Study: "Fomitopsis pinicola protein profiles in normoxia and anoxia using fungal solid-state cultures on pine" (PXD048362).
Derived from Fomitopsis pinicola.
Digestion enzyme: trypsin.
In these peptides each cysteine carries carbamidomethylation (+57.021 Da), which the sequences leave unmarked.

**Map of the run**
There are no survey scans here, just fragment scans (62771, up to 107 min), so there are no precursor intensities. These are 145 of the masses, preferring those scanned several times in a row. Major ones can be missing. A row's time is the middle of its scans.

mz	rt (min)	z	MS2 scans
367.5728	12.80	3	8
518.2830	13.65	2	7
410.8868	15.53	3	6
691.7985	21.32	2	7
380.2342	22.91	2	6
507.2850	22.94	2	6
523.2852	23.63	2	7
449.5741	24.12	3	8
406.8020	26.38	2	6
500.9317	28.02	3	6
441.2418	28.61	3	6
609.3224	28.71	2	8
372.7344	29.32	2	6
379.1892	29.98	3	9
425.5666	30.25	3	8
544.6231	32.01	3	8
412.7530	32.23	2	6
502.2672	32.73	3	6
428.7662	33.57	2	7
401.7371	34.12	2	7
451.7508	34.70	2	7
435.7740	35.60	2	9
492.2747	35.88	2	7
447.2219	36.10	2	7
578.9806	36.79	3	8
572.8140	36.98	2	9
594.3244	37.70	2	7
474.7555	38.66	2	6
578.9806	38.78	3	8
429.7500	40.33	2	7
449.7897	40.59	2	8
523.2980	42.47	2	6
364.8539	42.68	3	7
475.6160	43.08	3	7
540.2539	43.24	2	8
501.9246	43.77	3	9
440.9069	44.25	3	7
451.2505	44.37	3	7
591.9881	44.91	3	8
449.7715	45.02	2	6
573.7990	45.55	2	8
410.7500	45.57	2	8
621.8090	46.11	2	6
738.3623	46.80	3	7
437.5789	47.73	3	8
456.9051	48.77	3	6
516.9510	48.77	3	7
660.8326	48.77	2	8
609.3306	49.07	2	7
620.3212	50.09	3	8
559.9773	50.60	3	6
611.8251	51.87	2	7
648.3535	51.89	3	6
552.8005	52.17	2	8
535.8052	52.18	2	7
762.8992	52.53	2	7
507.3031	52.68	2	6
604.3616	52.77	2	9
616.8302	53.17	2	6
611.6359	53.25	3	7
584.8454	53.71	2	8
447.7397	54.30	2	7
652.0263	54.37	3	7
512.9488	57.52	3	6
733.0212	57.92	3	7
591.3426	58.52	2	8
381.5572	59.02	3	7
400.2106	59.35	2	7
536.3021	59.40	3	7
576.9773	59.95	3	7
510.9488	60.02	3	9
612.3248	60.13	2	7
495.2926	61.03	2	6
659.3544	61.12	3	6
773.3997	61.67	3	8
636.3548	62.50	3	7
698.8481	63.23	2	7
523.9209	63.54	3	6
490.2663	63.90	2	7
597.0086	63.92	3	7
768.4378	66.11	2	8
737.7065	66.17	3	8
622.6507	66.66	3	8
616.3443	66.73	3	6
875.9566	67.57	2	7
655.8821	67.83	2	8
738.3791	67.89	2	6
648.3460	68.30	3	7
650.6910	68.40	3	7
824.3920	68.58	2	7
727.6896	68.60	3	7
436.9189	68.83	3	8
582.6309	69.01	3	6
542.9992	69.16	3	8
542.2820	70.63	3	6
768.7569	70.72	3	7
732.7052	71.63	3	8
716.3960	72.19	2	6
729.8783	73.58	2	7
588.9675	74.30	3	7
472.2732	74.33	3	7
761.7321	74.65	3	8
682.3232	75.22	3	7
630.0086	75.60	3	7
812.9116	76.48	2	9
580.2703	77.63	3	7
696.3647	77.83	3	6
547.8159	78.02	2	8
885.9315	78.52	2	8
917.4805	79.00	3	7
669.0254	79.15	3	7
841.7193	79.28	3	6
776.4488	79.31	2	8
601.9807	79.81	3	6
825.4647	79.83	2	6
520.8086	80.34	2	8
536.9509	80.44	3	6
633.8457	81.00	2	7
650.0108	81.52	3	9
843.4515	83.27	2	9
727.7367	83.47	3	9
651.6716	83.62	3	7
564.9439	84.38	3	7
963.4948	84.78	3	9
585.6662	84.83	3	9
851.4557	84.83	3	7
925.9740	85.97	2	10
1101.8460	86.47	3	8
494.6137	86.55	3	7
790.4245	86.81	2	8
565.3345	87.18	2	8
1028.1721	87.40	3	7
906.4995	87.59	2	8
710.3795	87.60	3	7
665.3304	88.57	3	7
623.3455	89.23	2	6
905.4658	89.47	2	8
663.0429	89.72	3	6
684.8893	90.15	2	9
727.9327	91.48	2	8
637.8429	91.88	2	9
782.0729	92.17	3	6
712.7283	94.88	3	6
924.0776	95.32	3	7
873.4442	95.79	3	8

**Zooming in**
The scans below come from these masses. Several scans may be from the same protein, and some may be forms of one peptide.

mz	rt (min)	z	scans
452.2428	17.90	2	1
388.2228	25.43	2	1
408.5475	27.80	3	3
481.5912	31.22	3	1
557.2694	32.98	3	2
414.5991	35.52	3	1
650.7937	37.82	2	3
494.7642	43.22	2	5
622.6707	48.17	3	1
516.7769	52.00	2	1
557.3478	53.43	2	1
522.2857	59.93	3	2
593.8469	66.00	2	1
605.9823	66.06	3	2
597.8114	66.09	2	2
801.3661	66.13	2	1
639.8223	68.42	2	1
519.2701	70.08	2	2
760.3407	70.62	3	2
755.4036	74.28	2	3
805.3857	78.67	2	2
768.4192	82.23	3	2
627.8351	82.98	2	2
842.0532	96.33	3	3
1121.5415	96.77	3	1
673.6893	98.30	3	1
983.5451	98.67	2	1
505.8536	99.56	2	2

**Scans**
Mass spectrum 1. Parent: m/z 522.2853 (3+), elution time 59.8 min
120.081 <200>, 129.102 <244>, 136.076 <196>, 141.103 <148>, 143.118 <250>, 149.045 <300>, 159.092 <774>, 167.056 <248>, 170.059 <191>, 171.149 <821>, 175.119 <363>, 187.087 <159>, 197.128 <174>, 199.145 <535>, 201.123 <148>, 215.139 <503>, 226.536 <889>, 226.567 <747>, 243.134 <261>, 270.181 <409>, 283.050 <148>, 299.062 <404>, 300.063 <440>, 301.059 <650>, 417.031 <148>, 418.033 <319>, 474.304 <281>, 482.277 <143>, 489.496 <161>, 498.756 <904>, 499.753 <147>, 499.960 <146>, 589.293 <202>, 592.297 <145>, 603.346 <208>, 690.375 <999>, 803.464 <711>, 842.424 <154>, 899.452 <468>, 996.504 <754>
What each peak is: Imm-W at 159.09, a2 at 171.15, y1 at 175.12, b2 at 199.15, b3 at 270.18, y9(2+) at 498.76, y7 at 842.42, y8 at 899.45, y9 at 996.50
Likeliest peptide: VVALWPGSCLHAVR 99%
Source protein: FAD/NAD-binding domain-containing protein (FOMPIDRAFT_152902, S8DNR9, Fomitopsis schrenkii)

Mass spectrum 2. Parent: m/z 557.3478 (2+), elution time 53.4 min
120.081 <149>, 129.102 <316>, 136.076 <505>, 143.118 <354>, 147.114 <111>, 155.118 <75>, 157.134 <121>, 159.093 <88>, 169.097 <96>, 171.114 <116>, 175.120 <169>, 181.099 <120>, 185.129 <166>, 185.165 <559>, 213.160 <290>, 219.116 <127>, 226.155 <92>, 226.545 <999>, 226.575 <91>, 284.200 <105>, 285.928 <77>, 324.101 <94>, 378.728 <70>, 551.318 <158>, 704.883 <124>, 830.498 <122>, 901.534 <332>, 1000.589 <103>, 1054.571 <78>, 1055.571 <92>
What each peak is: y1-18 at 129.10, y1 at 147.11, a2 at 185.17, b2 at 213.16, b3 at 284.20, y7 at 830.50, y8 at 901.53, y9 at 1000.59
Likeliest peptide: IVALQTELVK 90%
Source protein: Pep3/Vps18/deep orange domain-containing protein (FOMPIDRAFT_1058332, S8EKX3, Fomitopsis schrenkii)

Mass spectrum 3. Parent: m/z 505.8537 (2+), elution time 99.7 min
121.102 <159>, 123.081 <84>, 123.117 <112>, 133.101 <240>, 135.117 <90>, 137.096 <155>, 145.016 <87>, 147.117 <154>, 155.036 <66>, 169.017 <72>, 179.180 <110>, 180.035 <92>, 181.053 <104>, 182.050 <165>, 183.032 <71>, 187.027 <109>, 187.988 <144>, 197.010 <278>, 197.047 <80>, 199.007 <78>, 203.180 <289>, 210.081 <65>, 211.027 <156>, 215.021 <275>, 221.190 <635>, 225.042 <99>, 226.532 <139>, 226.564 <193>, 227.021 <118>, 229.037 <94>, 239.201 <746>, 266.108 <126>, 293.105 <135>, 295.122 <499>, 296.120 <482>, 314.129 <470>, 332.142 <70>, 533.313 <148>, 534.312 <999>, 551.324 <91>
What each peak is: none
Likeliest peptide: unknown

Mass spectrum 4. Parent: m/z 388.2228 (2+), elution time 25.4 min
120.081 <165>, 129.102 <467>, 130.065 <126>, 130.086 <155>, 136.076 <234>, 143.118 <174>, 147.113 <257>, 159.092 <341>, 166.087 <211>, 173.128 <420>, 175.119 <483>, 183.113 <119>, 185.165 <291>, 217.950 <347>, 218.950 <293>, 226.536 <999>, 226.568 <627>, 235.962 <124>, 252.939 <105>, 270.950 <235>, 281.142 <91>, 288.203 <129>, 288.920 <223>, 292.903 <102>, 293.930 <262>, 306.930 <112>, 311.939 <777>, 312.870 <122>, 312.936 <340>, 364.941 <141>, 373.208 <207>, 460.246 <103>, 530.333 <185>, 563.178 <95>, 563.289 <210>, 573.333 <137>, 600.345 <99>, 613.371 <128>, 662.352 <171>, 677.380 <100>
What each peak is: none
Likeliest peptide: unidentified

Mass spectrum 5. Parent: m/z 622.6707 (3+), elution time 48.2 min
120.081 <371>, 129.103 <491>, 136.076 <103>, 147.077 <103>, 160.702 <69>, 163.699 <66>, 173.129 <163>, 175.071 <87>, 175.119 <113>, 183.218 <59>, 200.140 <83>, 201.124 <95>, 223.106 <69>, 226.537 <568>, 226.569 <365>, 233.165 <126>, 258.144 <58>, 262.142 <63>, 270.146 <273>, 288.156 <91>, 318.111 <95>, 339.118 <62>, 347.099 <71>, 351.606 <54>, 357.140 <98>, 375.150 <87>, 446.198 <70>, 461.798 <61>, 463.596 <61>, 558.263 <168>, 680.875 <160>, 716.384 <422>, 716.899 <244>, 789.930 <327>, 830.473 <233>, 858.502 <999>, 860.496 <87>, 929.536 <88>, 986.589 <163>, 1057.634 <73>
What each peak is: Imm-F at 120.08, a2 at 147.08, int(SL-28) at 173.13, b2 at 175.07, y1 at 175.12, int(AK) at 200.14, int(SL) at 201.12, b3-18 at 270.15, b3 at 288.16, int(ASDT) at 375.15, y13(2+) at 680.88, y14(2+) at 716.38, y15(2+) at 789.93, y8 at 858.50, y9 at 986.59, y10 at 1057.63
Likeliest peptide: SSLFASDTAKPTVIATTR 90%
Source protein: Zinc-binding oxidoreductase (FOMPIDRAFT_131114, S8EZJ6, Fomitopsis schrenkii)

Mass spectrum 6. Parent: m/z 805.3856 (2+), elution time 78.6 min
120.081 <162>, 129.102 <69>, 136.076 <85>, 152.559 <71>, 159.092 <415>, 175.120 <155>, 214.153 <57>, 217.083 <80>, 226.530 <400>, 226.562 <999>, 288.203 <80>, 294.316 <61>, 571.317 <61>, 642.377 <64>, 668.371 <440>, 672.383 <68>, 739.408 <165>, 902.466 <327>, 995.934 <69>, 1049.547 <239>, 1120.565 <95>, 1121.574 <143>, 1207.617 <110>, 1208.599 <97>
What each peak is: Imm-F at 120.08, Imm-Y at 136.08, Imm-W at 159.09, y1 at 175.12, b2 at 217.08, y2 at 288.20, y5 at 571.32, y6 at 668.37, y7 at 739.41, y8 at 902.47, y9 at 1049.55, y10 at 1120.57, y11 at 1207.62
Likeliest peptide: TDWSAFYAPGPEIR 99%
Source protein: FAD/NAD-binding domain-containing protein (FOMPIDRAFT_152902, S8DNR9, Fomitopsis schrenkii)

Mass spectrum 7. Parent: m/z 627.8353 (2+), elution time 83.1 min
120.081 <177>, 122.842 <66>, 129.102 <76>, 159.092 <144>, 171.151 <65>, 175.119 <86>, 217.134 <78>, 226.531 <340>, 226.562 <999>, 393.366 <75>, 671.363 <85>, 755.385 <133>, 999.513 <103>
What each peak is: Imm-F at 120.08, a2 at 129.10, y1 at 175.12, y6 at 755.39, y8 at 999.51
Likeliest peptide: VGVPFTFAFNR 90%
Source protein: FAD/NAD-binding domain-containing protein (FOMPIDRAFT_58838, S8FA24, Fomitopsis schrenkii)

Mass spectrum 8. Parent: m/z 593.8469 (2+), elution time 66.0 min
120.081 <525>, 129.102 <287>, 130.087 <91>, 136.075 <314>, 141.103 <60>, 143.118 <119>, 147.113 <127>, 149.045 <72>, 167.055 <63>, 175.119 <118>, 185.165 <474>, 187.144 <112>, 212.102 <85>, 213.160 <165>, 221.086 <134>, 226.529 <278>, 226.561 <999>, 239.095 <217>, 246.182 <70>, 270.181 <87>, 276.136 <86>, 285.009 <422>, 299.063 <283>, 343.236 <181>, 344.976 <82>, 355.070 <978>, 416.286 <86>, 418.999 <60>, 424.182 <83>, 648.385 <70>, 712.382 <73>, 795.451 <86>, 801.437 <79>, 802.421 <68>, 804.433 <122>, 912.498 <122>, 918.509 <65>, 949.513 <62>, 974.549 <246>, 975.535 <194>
What each peak is: y1-18 at 129.10, y1-17 at 130.09, y1 at 147.11, a2 at 185.17, b2 at 213.16, y2 at 246.18, b3 at 270.18, y4 at 416.29, y7 at 804.43, y9 at 974.55
Likeliest peptide: VLGIECVGIVK 99%
Source protein: Zinc-binding oxidoreductase (FOMPIDRAFT_131114, S8EZJ6, Fomitopsis schrenkii)

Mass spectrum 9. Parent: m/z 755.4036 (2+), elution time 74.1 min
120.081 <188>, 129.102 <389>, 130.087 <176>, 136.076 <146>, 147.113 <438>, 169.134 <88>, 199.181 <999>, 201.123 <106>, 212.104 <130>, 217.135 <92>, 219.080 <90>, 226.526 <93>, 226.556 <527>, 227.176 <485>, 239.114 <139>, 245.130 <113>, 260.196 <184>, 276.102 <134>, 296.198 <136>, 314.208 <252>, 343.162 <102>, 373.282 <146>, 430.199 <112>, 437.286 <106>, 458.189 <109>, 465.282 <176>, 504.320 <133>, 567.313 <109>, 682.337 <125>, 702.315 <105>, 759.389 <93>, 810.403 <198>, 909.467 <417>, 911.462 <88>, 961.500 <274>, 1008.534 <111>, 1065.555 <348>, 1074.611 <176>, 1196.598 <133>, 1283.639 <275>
What each peak is: Imm-F at 120.08, y1-18 at 129.10, y1-17 at 130.09, y1 at 147.11, a2 at 199.18, int(LS) at 201.12, int(SM) at 219.08, b2 at 227.18, int(SMG) at 276.10, b3-18 at 296.20, b3 at 314.21, int(VQD) at 343.16, y5 at 567.31, y6 at 682.34, y7 at 810.40, y8 at 909.47, y9 at 1008.53, y10 at 1065.56, y11 at 1196.60, y12 at 1283.64
Likeliest peptide: LLSMGVVQDSSVFK 99%
Source protein: Septin-type G domain-containing protein (FOMPIDRAFT_1022136, S8FS06, Fomitopsis schrenkii)

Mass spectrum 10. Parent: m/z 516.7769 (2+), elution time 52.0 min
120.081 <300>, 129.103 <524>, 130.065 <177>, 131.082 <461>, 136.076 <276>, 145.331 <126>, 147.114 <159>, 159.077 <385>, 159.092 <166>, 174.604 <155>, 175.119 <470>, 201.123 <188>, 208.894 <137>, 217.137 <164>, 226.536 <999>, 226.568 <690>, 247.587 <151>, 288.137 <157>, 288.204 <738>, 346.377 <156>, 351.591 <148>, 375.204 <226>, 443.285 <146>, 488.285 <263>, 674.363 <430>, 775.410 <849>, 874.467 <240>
What each peak is: a2 at 131.08, b2 at 159.08, Imm-W at 159.09, y1 at 175.12, y4 at 488.29, y5 at 674.36, y6 at 775.41
Likeliest peptide: SAVTWLAER 99%
Source protein: FAD/NAD-binding domain-containing protein (FOMPIDRAFT_58838, S8FA24, Fomitopsis schrenkii)

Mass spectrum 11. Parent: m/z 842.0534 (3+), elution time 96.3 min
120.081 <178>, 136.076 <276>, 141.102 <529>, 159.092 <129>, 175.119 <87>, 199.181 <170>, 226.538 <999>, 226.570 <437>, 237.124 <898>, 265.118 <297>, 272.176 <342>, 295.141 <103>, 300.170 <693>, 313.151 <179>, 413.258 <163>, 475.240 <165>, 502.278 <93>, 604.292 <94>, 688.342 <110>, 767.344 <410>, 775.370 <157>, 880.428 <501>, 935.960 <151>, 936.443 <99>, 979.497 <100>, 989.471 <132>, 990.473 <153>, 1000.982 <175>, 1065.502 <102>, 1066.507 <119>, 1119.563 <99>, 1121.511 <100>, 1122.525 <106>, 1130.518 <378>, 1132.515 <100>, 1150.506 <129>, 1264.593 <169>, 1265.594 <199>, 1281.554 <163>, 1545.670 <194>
What each peak is: Imm-Y at 136.08, Imm-W at 159.09, y1 at 175.12, a2 at 237.12, b2 at 265.12, y3 at 475.24, y4 at 604.29, y5 at 767.34, y6 at 880.43, y14(2+) at 935.96, y7 at 979.50, y17-18(2+) at 1121.51, y17(2+) at 1130.52, b12 at 1545.67
Likeliest peptide: TYMEELREYTNDVLYENWR 90%
Source protein: Septin-type G domain-containing protein (FOMPIDRAFT_1022136, S8FS06, Fomitopsis schrenkii)

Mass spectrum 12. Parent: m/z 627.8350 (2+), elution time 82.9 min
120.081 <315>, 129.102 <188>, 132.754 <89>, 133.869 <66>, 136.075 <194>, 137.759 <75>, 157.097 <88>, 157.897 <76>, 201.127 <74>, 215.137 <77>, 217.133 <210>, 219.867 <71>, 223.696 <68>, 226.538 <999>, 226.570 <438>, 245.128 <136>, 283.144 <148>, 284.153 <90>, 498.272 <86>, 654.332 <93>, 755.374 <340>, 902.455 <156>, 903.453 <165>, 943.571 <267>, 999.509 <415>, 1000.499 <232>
What each peak is: Imm-F at 120.08, a2 at 129.10, b2 at 157.10, y5 at 654.33, y6 at 755.37, y7 at 902.46, y7+i at 903.45, y8 at 999.51
Likeliest peptide: VGVPFTFAFNR 99%
Source protein: FAD/NAD-binding domain-containing protein (FOMPIDRAFT_58838, S8FA24, Fomitopsis schrenkii)

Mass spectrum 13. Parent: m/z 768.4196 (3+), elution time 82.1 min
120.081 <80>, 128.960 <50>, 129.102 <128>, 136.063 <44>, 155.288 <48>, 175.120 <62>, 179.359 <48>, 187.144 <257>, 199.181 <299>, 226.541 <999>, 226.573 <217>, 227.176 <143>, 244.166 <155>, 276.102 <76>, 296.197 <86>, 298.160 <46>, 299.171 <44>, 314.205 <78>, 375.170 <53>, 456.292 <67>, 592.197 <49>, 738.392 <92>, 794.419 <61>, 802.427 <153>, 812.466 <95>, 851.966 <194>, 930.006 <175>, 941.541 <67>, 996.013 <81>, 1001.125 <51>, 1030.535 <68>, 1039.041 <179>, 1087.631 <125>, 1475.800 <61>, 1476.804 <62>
Against scan 9, the neutral mass is about 793.44 Da heavier. Shared peaks include that scan's b2 and b3. Shifted by that mass: that scan's y6 to 1475.80 (y13 here).
What each peak is: Imm-F at 120.08, y1 at 175.12, a2 at 199.18, b2 at 227.18, int(SMG) at 276.10, b3-18 at 296.20, b3 at 314.21, int(SMGV) at 375.17, y4 at 456.29, y13(2+) at 738.39, y14(2+) at 802.43, y7 at 812.47, y15(2+) at 851.97, y17(2+) at 930.01, b10 at 1030.54, y19(2+) at 1039.04, y9 at 1087.63, y13 at 1475.80, y13+i at 1476.80
Likeliest peptide: LLSMGVVQDSSVFKEINPAIR 99%
Source protein: Septin-type G domain-containing protein (FOMPIDRAFT_1022136, S8FS06, Fomitopsis schrenkii)

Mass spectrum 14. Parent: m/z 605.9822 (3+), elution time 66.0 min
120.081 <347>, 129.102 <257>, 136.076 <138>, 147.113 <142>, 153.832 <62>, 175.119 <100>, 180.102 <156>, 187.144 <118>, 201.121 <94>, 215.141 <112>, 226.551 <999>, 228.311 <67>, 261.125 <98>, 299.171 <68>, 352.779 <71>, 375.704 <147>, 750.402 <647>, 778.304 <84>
What each peak is: Imm-F at 120.08, y1 at 175.12, b2 at 261.13, int(ANL) at 299.17, y6(2+) at 375.70, y6 at 750.40
Likeliest peptide: LM[+15.9949]GFVGFANLPNQVHR 60%; alternatively another sequence or form 40%
Source protein: Septin-type G domain-containing protein (FOMPIDRAFT_1022136, S8FS06, Fomitopsis schrenkii), if the peptide is right

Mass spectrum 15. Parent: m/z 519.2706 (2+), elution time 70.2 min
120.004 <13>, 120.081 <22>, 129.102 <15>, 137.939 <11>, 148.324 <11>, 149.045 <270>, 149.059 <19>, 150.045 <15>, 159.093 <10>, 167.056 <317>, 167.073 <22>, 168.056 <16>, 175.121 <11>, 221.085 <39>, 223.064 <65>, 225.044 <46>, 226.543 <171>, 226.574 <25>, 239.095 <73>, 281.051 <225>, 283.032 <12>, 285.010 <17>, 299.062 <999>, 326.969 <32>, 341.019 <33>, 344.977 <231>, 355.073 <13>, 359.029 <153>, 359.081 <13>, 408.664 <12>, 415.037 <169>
What each peak is: none
Likeliest peptide: none found

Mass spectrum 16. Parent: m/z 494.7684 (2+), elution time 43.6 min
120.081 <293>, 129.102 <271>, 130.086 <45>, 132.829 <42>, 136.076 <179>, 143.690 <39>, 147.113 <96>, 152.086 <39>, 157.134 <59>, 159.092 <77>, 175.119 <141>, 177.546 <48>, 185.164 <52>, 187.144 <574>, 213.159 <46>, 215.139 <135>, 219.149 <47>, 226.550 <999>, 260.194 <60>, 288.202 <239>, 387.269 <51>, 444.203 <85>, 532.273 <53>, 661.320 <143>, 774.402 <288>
What each peak is: y1 at 175.12, a2 at 187.14, b2 at 215.14, y2 at 288.20, y4 at 532.27, y5 at 661.32, y6 at 774.40
Likeliest peptide: TILEEDLR 95%
Source protein: Pep3/Vps18/deep orange domain-containing protein (FOMPIDRAFT_1058332, S8EKX3, Fomitopsis schrenkii)

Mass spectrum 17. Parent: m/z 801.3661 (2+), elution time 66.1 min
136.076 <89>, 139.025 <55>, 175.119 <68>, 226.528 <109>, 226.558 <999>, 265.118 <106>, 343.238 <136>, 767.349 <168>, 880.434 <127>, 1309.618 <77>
Against scan 11, this peptide measures about 922.42 Da lighter. Recurring here: that scan's y1, y5 and y6.
What each peak is: Imm-Y at 136.08, y1 at 175.12, a2 at 265.12, y5 at 767.35, y6 at 880.43, y10 at 1309.62
Likeliest peptide: EYTNDVLYENWR 90%
Source protein: Septin-type G domain-containing protein (FOMPIDRAFT_1022136, S8FS06, Fomitopsis schrenkii)

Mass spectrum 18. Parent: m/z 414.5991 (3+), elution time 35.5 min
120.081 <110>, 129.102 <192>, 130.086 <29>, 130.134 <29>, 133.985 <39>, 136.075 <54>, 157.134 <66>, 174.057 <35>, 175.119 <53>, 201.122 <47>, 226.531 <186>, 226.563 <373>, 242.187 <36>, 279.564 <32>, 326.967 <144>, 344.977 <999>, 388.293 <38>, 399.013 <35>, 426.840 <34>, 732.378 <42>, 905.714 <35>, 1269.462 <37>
What each peak is: none
Likeliest peptide: unassigned

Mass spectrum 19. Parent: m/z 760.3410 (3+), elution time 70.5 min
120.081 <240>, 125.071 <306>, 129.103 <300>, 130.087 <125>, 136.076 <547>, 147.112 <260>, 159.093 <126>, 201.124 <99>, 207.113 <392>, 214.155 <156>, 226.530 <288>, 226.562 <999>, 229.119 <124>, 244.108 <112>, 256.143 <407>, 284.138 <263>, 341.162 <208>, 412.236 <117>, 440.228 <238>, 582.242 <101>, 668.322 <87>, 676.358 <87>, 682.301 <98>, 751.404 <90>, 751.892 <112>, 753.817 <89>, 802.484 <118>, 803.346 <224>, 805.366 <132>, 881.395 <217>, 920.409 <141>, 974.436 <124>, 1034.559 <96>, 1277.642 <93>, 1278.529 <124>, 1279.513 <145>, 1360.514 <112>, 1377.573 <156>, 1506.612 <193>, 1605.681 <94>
What each peak is: Imm-F at 120.08, y1-18 at 129.10, y1-17 at 130.09, Imm-Y at 136.08, y1 at 147.11, Imm-W at 159.09, int(VE-28) at 201.12, a2 at 207.11, int(VE) at 229.12, int(WG) at 244.11, int(PW-28) at 256.14, int(PW) at 284.14, int(PWG) at 341.16, int(PWGV) at 440.23, y9(2+) at 582.24, y12(2+) at 753.82, y13(2+) at 803.35, y6 at 805.37, y15(2+) at 881.40, y7 at 920.41, y16(2+) at 974.44, y10 at 1278.53, y11 at 1377.57, y12 at 1506.61, y13 at 1605.68
Likeliest peptide: AYPWGVVEVDNEDHCDFVK 99%
Source protein: Septin-type G domain-containing protein (FOMPIDRAFT_1022136, S8FS06, Fomitopsis schrenkii)

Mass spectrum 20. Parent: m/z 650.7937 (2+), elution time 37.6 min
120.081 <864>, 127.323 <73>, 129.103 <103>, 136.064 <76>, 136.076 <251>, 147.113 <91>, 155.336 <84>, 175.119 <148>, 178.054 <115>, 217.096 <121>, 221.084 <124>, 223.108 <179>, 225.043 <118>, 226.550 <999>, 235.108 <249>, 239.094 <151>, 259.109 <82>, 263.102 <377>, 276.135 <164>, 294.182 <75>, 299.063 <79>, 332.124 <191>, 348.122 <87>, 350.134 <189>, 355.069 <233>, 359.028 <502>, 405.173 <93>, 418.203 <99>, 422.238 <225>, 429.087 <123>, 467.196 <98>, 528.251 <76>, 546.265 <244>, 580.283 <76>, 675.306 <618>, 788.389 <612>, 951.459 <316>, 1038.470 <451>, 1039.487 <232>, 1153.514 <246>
What each peak is: Imm-F at 120.08, Imm-Y at 136.08, y1 at 175.12, a2 at 235.11, b2 at 263.10, b3-18 at 332.12, b3 at 350.13, y3 at 418.20, y4-18 at 528.25, y4 at 546.27, y5 at 675.31, y6 at 788.39, y7 at 951.46, y8 at 1038.47, y9 at 1153.51
Likeliest peptide: FDSYLEQENR 99%
Source protein: Septin-type G domain-containing protein (FOMPIDRAFT_1022136, S8FS06, Fomitopsis schrenkii)

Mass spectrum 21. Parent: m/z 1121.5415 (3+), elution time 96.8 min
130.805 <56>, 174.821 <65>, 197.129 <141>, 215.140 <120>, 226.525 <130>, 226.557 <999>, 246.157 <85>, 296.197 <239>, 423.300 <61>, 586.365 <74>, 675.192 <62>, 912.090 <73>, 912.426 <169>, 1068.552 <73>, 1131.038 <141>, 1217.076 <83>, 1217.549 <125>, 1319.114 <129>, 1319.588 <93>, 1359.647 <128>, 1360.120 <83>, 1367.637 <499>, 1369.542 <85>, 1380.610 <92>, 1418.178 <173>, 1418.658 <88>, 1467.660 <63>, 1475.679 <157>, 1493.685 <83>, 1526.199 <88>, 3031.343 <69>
What each peak is: b2-18 at 197.13, b2 at 215.14, y2 at 246.16, b3-18 at 296.20, y18(2+) at 1131.04, y20(2+) at 1217.08, y22(2+) at 1319.11, y23(2+) at 1367.64, y24(2+) at 1418.18, y25(2+) at 1475.68
Likeliest peptide: LTVVDTPGFGDFVNNDECWRPIVENIEAR 90%
Source protein: Septin-type G domain-containing protein (FOMPIDRAFT_1022136, S8FS06, Fomitopsis schrenkii)

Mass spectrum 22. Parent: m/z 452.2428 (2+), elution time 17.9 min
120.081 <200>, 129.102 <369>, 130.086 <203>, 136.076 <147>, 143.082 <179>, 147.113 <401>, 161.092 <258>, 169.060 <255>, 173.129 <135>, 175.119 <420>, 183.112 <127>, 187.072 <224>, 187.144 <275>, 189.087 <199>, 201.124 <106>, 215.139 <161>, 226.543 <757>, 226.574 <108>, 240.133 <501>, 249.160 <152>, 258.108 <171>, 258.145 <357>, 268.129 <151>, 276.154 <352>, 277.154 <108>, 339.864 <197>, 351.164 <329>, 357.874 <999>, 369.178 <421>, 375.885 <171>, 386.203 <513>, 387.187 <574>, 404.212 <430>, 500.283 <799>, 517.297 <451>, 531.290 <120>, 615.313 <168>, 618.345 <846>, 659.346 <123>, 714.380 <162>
What each peak is: y1-18 at 129.10, y1-17 at 130.09, y1 at 147.11, b2-18 at 169.06, int(VT-28) at 173.13, int(VT-18) at 183.11, b2 at 187.07, int(TI-28) at 187.14, int(VT) at 201.12, int(TI) at 215.14, int(QE) at 258.11, a3 at 258.15, b3-18 at 268.13, y2 at 276.15, b4-18 at 369.18, y3-18 at 386.20, b4 at 387.19, y3 at 404.21, y4 at 517.30, y5 at 618.35
Likeliest peptide: EGVTIQEK 99%
Source protein: FAD/NAD-binding domain-containing protein (FOMPIDRAFT_152902, S8DNR9, Fomitopsis schrenkii)

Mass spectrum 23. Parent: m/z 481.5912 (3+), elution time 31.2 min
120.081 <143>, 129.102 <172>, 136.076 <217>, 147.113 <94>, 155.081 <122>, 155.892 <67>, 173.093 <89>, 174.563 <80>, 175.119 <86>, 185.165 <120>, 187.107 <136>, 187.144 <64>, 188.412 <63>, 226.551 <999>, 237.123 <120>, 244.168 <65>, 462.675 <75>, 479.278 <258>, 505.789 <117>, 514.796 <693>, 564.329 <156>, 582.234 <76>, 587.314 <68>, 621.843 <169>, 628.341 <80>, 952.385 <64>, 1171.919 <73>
What each peak is: a2 at 173.09, y1 at 175.12, y4-17(2+) at 237.12, y8(2+) at 479.28, y9-18(2+) at 505.79, y9(2+) at 514.80, y10(2+) at 564.33, y5 at 587.31, y11(2+) at 621.84
Likeliest peptide: EADVATLRPEVSR 99%
Source protein: BAR-domain-containing protein (FOMPIDRAFT_101569, S8FBZ1, Fomitopsis schrenkii)

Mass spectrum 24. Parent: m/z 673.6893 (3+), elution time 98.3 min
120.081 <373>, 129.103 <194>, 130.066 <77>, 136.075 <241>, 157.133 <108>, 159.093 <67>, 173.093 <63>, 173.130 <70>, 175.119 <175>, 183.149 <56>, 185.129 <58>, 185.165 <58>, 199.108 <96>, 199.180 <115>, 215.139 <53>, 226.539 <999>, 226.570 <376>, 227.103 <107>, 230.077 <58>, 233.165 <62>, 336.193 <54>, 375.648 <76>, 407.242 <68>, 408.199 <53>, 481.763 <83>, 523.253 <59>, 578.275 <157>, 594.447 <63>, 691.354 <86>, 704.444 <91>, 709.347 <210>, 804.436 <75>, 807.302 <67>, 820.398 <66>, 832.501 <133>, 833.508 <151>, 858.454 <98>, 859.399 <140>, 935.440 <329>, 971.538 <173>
What each peak is: Imm-F at 120.08, Imm-W at 159.09, y1 at 175.12, y6 at 709.35, b7 at 858.45, y8 at 935.44, b8 at 971.54
Likeliest peptide: KPWIADFLIPEFGVACR 90%
Source protein: FAD/NAD-binding domain-containing protein (FOMPIDRAFT_152902, S8DNR9, Fomitopsis schrenkii)

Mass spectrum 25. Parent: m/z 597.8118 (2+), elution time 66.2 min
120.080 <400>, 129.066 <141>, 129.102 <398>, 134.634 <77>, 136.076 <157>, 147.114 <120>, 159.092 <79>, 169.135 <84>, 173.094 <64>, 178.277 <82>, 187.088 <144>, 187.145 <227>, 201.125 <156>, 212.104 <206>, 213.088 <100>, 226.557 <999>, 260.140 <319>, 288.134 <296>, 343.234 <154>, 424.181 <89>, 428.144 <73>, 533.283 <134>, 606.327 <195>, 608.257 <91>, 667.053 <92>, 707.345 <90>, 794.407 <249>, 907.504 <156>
What each peak is: Imm-F at 120.08, y1-18 at 129.10, y1 at 147.11, Imm-W at 159.09, y2-17 at 201.13, a2 at 260.14, b2 at 288.13, y6 at 606.33, y8 at 794.41
Likeliest peptide: TWLSTPFSGAK 60%; alternatively TWISTPFSGAK 30%
Mass alone cannot separate the I and L versions.
Source protein: FAD/NAD-binding domain-containing protein (FOMPIDRAFT_152902, S8DNR9, Fomitopsis schrenkii)

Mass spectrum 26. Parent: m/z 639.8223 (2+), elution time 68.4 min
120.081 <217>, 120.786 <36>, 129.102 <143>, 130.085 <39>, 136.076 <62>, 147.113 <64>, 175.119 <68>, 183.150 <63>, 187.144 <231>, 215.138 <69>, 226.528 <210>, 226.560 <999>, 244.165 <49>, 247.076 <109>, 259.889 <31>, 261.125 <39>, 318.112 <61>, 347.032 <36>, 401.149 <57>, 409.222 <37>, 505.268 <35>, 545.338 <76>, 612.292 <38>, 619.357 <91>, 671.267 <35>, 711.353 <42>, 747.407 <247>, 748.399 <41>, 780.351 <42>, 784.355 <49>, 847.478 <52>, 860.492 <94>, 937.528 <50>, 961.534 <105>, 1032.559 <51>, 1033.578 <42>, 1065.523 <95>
What each peak is: y1 at 175.12, b2 at 247.08, b3 at 318.11, b4-18 at 401.15, y5 at 545.34, y7 at 747.41, y8 at 860.49, y9 at 961.53, y10 at 1032.56
Likeliest peptide: MDATISDLVTGR 99%
Source protein: Uncharacterized protein (FOMPIDRAFT_1023859, S8FPP8, Fomitopsis schrenkii)

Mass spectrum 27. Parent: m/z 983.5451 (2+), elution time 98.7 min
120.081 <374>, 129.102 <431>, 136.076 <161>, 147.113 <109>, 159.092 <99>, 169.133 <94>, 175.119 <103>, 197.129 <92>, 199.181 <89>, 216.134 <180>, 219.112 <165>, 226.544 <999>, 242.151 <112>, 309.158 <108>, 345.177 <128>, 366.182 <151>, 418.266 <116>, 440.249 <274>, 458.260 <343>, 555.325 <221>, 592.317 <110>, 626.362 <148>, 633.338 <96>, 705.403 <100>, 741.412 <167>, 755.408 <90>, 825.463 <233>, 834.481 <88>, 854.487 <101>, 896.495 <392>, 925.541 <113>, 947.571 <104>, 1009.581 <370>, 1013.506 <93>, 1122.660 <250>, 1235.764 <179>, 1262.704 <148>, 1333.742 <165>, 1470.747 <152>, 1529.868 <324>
What each peak is: Imm-F at 120.08, y1 at 175.12, b2 at 219.11, b3 at 366.18, b6 at 633.34, y7 at 834.48, y8 at 947.57, y11 at 1262.70, y12 at 1333.74, y14 at 1529.87
Likeliest peptide: AFFAPVASDILTAQVIFR 90%
Source protein: RNA-binding domain-containing protein (DAEQUDRAFT_749328, A0A165SWL2, Daedalea quercina)

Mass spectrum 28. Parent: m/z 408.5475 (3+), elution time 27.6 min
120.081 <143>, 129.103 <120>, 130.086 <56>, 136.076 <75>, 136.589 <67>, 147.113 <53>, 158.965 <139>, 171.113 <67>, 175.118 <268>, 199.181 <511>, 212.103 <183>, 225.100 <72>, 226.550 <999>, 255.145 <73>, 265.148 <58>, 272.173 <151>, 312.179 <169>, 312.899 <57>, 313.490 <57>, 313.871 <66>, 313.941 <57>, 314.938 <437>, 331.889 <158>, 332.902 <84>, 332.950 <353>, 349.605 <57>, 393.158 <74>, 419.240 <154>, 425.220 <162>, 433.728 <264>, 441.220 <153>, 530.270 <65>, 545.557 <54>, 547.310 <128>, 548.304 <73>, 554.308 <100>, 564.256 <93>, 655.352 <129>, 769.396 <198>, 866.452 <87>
What each peak is: Imm-F at 120.08, y2(2+) at 136.59, y1 at 175.12, y2-17 at 255.15, y2 at 272.17, b4-17 at 393.16, y3 at 419.24, y4-17 at 530.27, b6 at 564.26
Likeliest peptide: QGHSPGIQFPR 70%; alternatively another sequence or form 30%
Source protein: Zinc-binding oxidoreductase (FOMPIDRAFT_131114, S8EZJ6, Fomitopsis schrenkii), if the peptide is right
Another precursor seems to contribute: LIGAPNTLEHR (3+), giving y2 at 312.18, y3 at 441.22, y4 at 554.31, y5 at 655.35, y6 at 769.40, y7 at 866.45

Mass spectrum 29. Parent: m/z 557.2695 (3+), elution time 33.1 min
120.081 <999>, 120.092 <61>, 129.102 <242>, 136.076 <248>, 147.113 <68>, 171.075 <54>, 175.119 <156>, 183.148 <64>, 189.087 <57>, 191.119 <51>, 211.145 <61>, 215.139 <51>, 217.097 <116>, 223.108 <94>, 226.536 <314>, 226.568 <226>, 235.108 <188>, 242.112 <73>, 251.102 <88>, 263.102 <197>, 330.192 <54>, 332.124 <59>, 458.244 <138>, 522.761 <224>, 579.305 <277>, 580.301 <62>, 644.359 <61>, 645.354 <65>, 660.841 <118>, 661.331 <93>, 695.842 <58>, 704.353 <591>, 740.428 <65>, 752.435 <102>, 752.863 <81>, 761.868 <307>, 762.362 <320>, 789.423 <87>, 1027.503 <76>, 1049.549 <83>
What each peak is: Imm-F at 120.08, Imm-Y at 136.08, y1 at 175.12, int(SY-28) at 223.11, a2 at 235.11, int(SY) at 251.10, b2 at 263.10, b3-18 at 332.12, y7(2+) at 458.24, y8(2+) at 522.76, y9(2+) at 579.31, y10(2+) at 660.84, y11-17(2+) at 695.84, y11(2+) at 704.35, y12-18(2+) at 752.86, y12(2+) at 761.87, y8-17 at 1027.50
Likeliest peptide: FDSYLEQENRVNR 99%
Source protein: Septin-type G domain-containing protein (FOMPIDRAFT_1022136, S8FS06, Fomitopsis schrenkii)

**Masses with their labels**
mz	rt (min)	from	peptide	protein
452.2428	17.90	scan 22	EGVTIQEK	FAD/NAD-binding domain-containing protein (S8DNR9)
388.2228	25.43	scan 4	unknown	-
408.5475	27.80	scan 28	QGHSPGIQFPR (uncertain)	Zinc-binding oxidoreductase (S8EZJ6), if the peptide is right
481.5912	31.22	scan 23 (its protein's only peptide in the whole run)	EADVATLRPEVSR	BAR-domain-containing protein (S8FBZ1) (rests on one peptide)
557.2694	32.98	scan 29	FDSYLEQENRVNR	Septin-type G domain-containing protein (S8FS06)
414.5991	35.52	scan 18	unknown	-
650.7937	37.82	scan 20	FDSYLEQENR	Septin-type G domain-containing protein (S8FS06)
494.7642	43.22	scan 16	TILEEDLR	Pep3/Vps18/deep orange domain-containing protein (S8EKX3)
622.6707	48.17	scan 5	SSLFASDTAKPTVIATTR	Zinc-binding oxidoreductase (S8EZJ6)
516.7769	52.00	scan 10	SAVTWLAER	FAD/NAD-binding domain-containing protein (S8FA24)
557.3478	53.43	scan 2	IVALQTELVK	Pep3/Vps18/deep orange domain-containing protein (S8EKX3)
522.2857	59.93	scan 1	VVALWPGSCLHAVR	FAD/NAD-binding domain-containing protein (S8DNR9)
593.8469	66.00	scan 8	VLGIECVGIVK	Zinc-binding oxidoreductase (S8EZJ6)
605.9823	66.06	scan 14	LM[+15.9949]GFVGFANLPNQVHR (uncertain)	Septin-type G domain-containing protein (S8FS06), if the peptide is right
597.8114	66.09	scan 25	TWLSTPFSGAK (I or L uncertain)	FAD/NAD-binding domain-containing protein (S8DNR9)
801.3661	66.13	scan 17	EYTNDVLYENWR	Septin-type G domain-containing protein (S8FS06)
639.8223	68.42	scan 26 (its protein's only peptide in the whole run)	MDATISDLVTGR	Uncharacterized protein (S8FPP8) (rests on one peptide)
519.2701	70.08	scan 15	unknown	-
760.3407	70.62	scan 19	AYPWGVVEVDNEDHCDFVK	Septin-type G domain-containing protein (S8FS06)
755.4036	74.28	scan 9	LLSMGVVQDSSVFK	Septin-type G domain-containing protein (S8FS06)
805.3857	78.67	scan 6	TDWSAFYAPGPEIR	FAD/NAD-binding domain-containing protein (S8DNR9)
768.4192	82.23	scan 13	LLSMGVVQDSSVFKEINPAIR	Septin-type G domain-containing protein (S8FS06)
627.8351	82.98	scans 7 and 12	VGVPFTFAFNR	FAD/NAD-binding domain-containing protein (S8FA24)
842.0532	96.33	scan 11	TYMEELREYTNDVLYENWR	Septin-type G domain-containing protein (S8FS06)
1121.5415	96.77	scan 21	LTVVDTPGFGDFVNNDECWRPIVENIEAR	Septin-type G domain-containing protein (S8FS06)
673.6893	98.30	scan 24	KPWIADFLIPEFGVACR	FAD/NAD-binding domain-containing protein (S8DNR9)
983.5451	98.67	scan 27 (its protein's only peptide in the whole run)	AFFAPVASDILTAQVIFR	RNA-binding domain-containing protein (A0A165SWL2) (rests on one peptide)
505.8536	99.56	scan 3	unknown	-

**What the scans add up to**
- Scans 1, 6, 22, 24 and 25: 5 peptides of FAD/NAD-binding domain-containing protein (FOMPIDRAFT_152902, S8DNR9, Fomitopsis schrenkii). These scans cover residues 100-113, 276-286, 359-375, 440-447 and 547-560 of its 617 residues.
- Scans 2 and 16: 2 peptides of Pep3/Vps18/deep orange domain-containing protein (FOMPIDRAFT_1058332, S8EKX3, Fomitopsis schrenkii). These scans cover residues 548-555 and 939-948 of its 1087 residues.
- Scans 5 and 8: 2 peptides of Zinc-binding oxidoreductase (FOMPIDRAFT_131114, S8EZJ6, Fomitopsis schrenkii). These scans cover residues 61-71 and 171-188 of its 338 residues. Scan 28 may belong here too.
- Scans 7, 10 and 12: 2 peptides of FAD/NAD-binding domain-containing protein (FOMPIDRAFT_58838, S8FA24, Fomitopsis schrenkii). These scans cover residues 115-134 of its 522 residues.
- Scans 9, 11, 13, 17, 19, 20, 21 and 29: 8 peptides of Septin-type G domain-containing protein (FOMPIDRAFT_1022136, S8FS06, Fomitopsis schrenkii). These scans cover residues 129-170, 289-307, 315-333 and 337-357 of its 448 residues. Scan 14 may belong here too.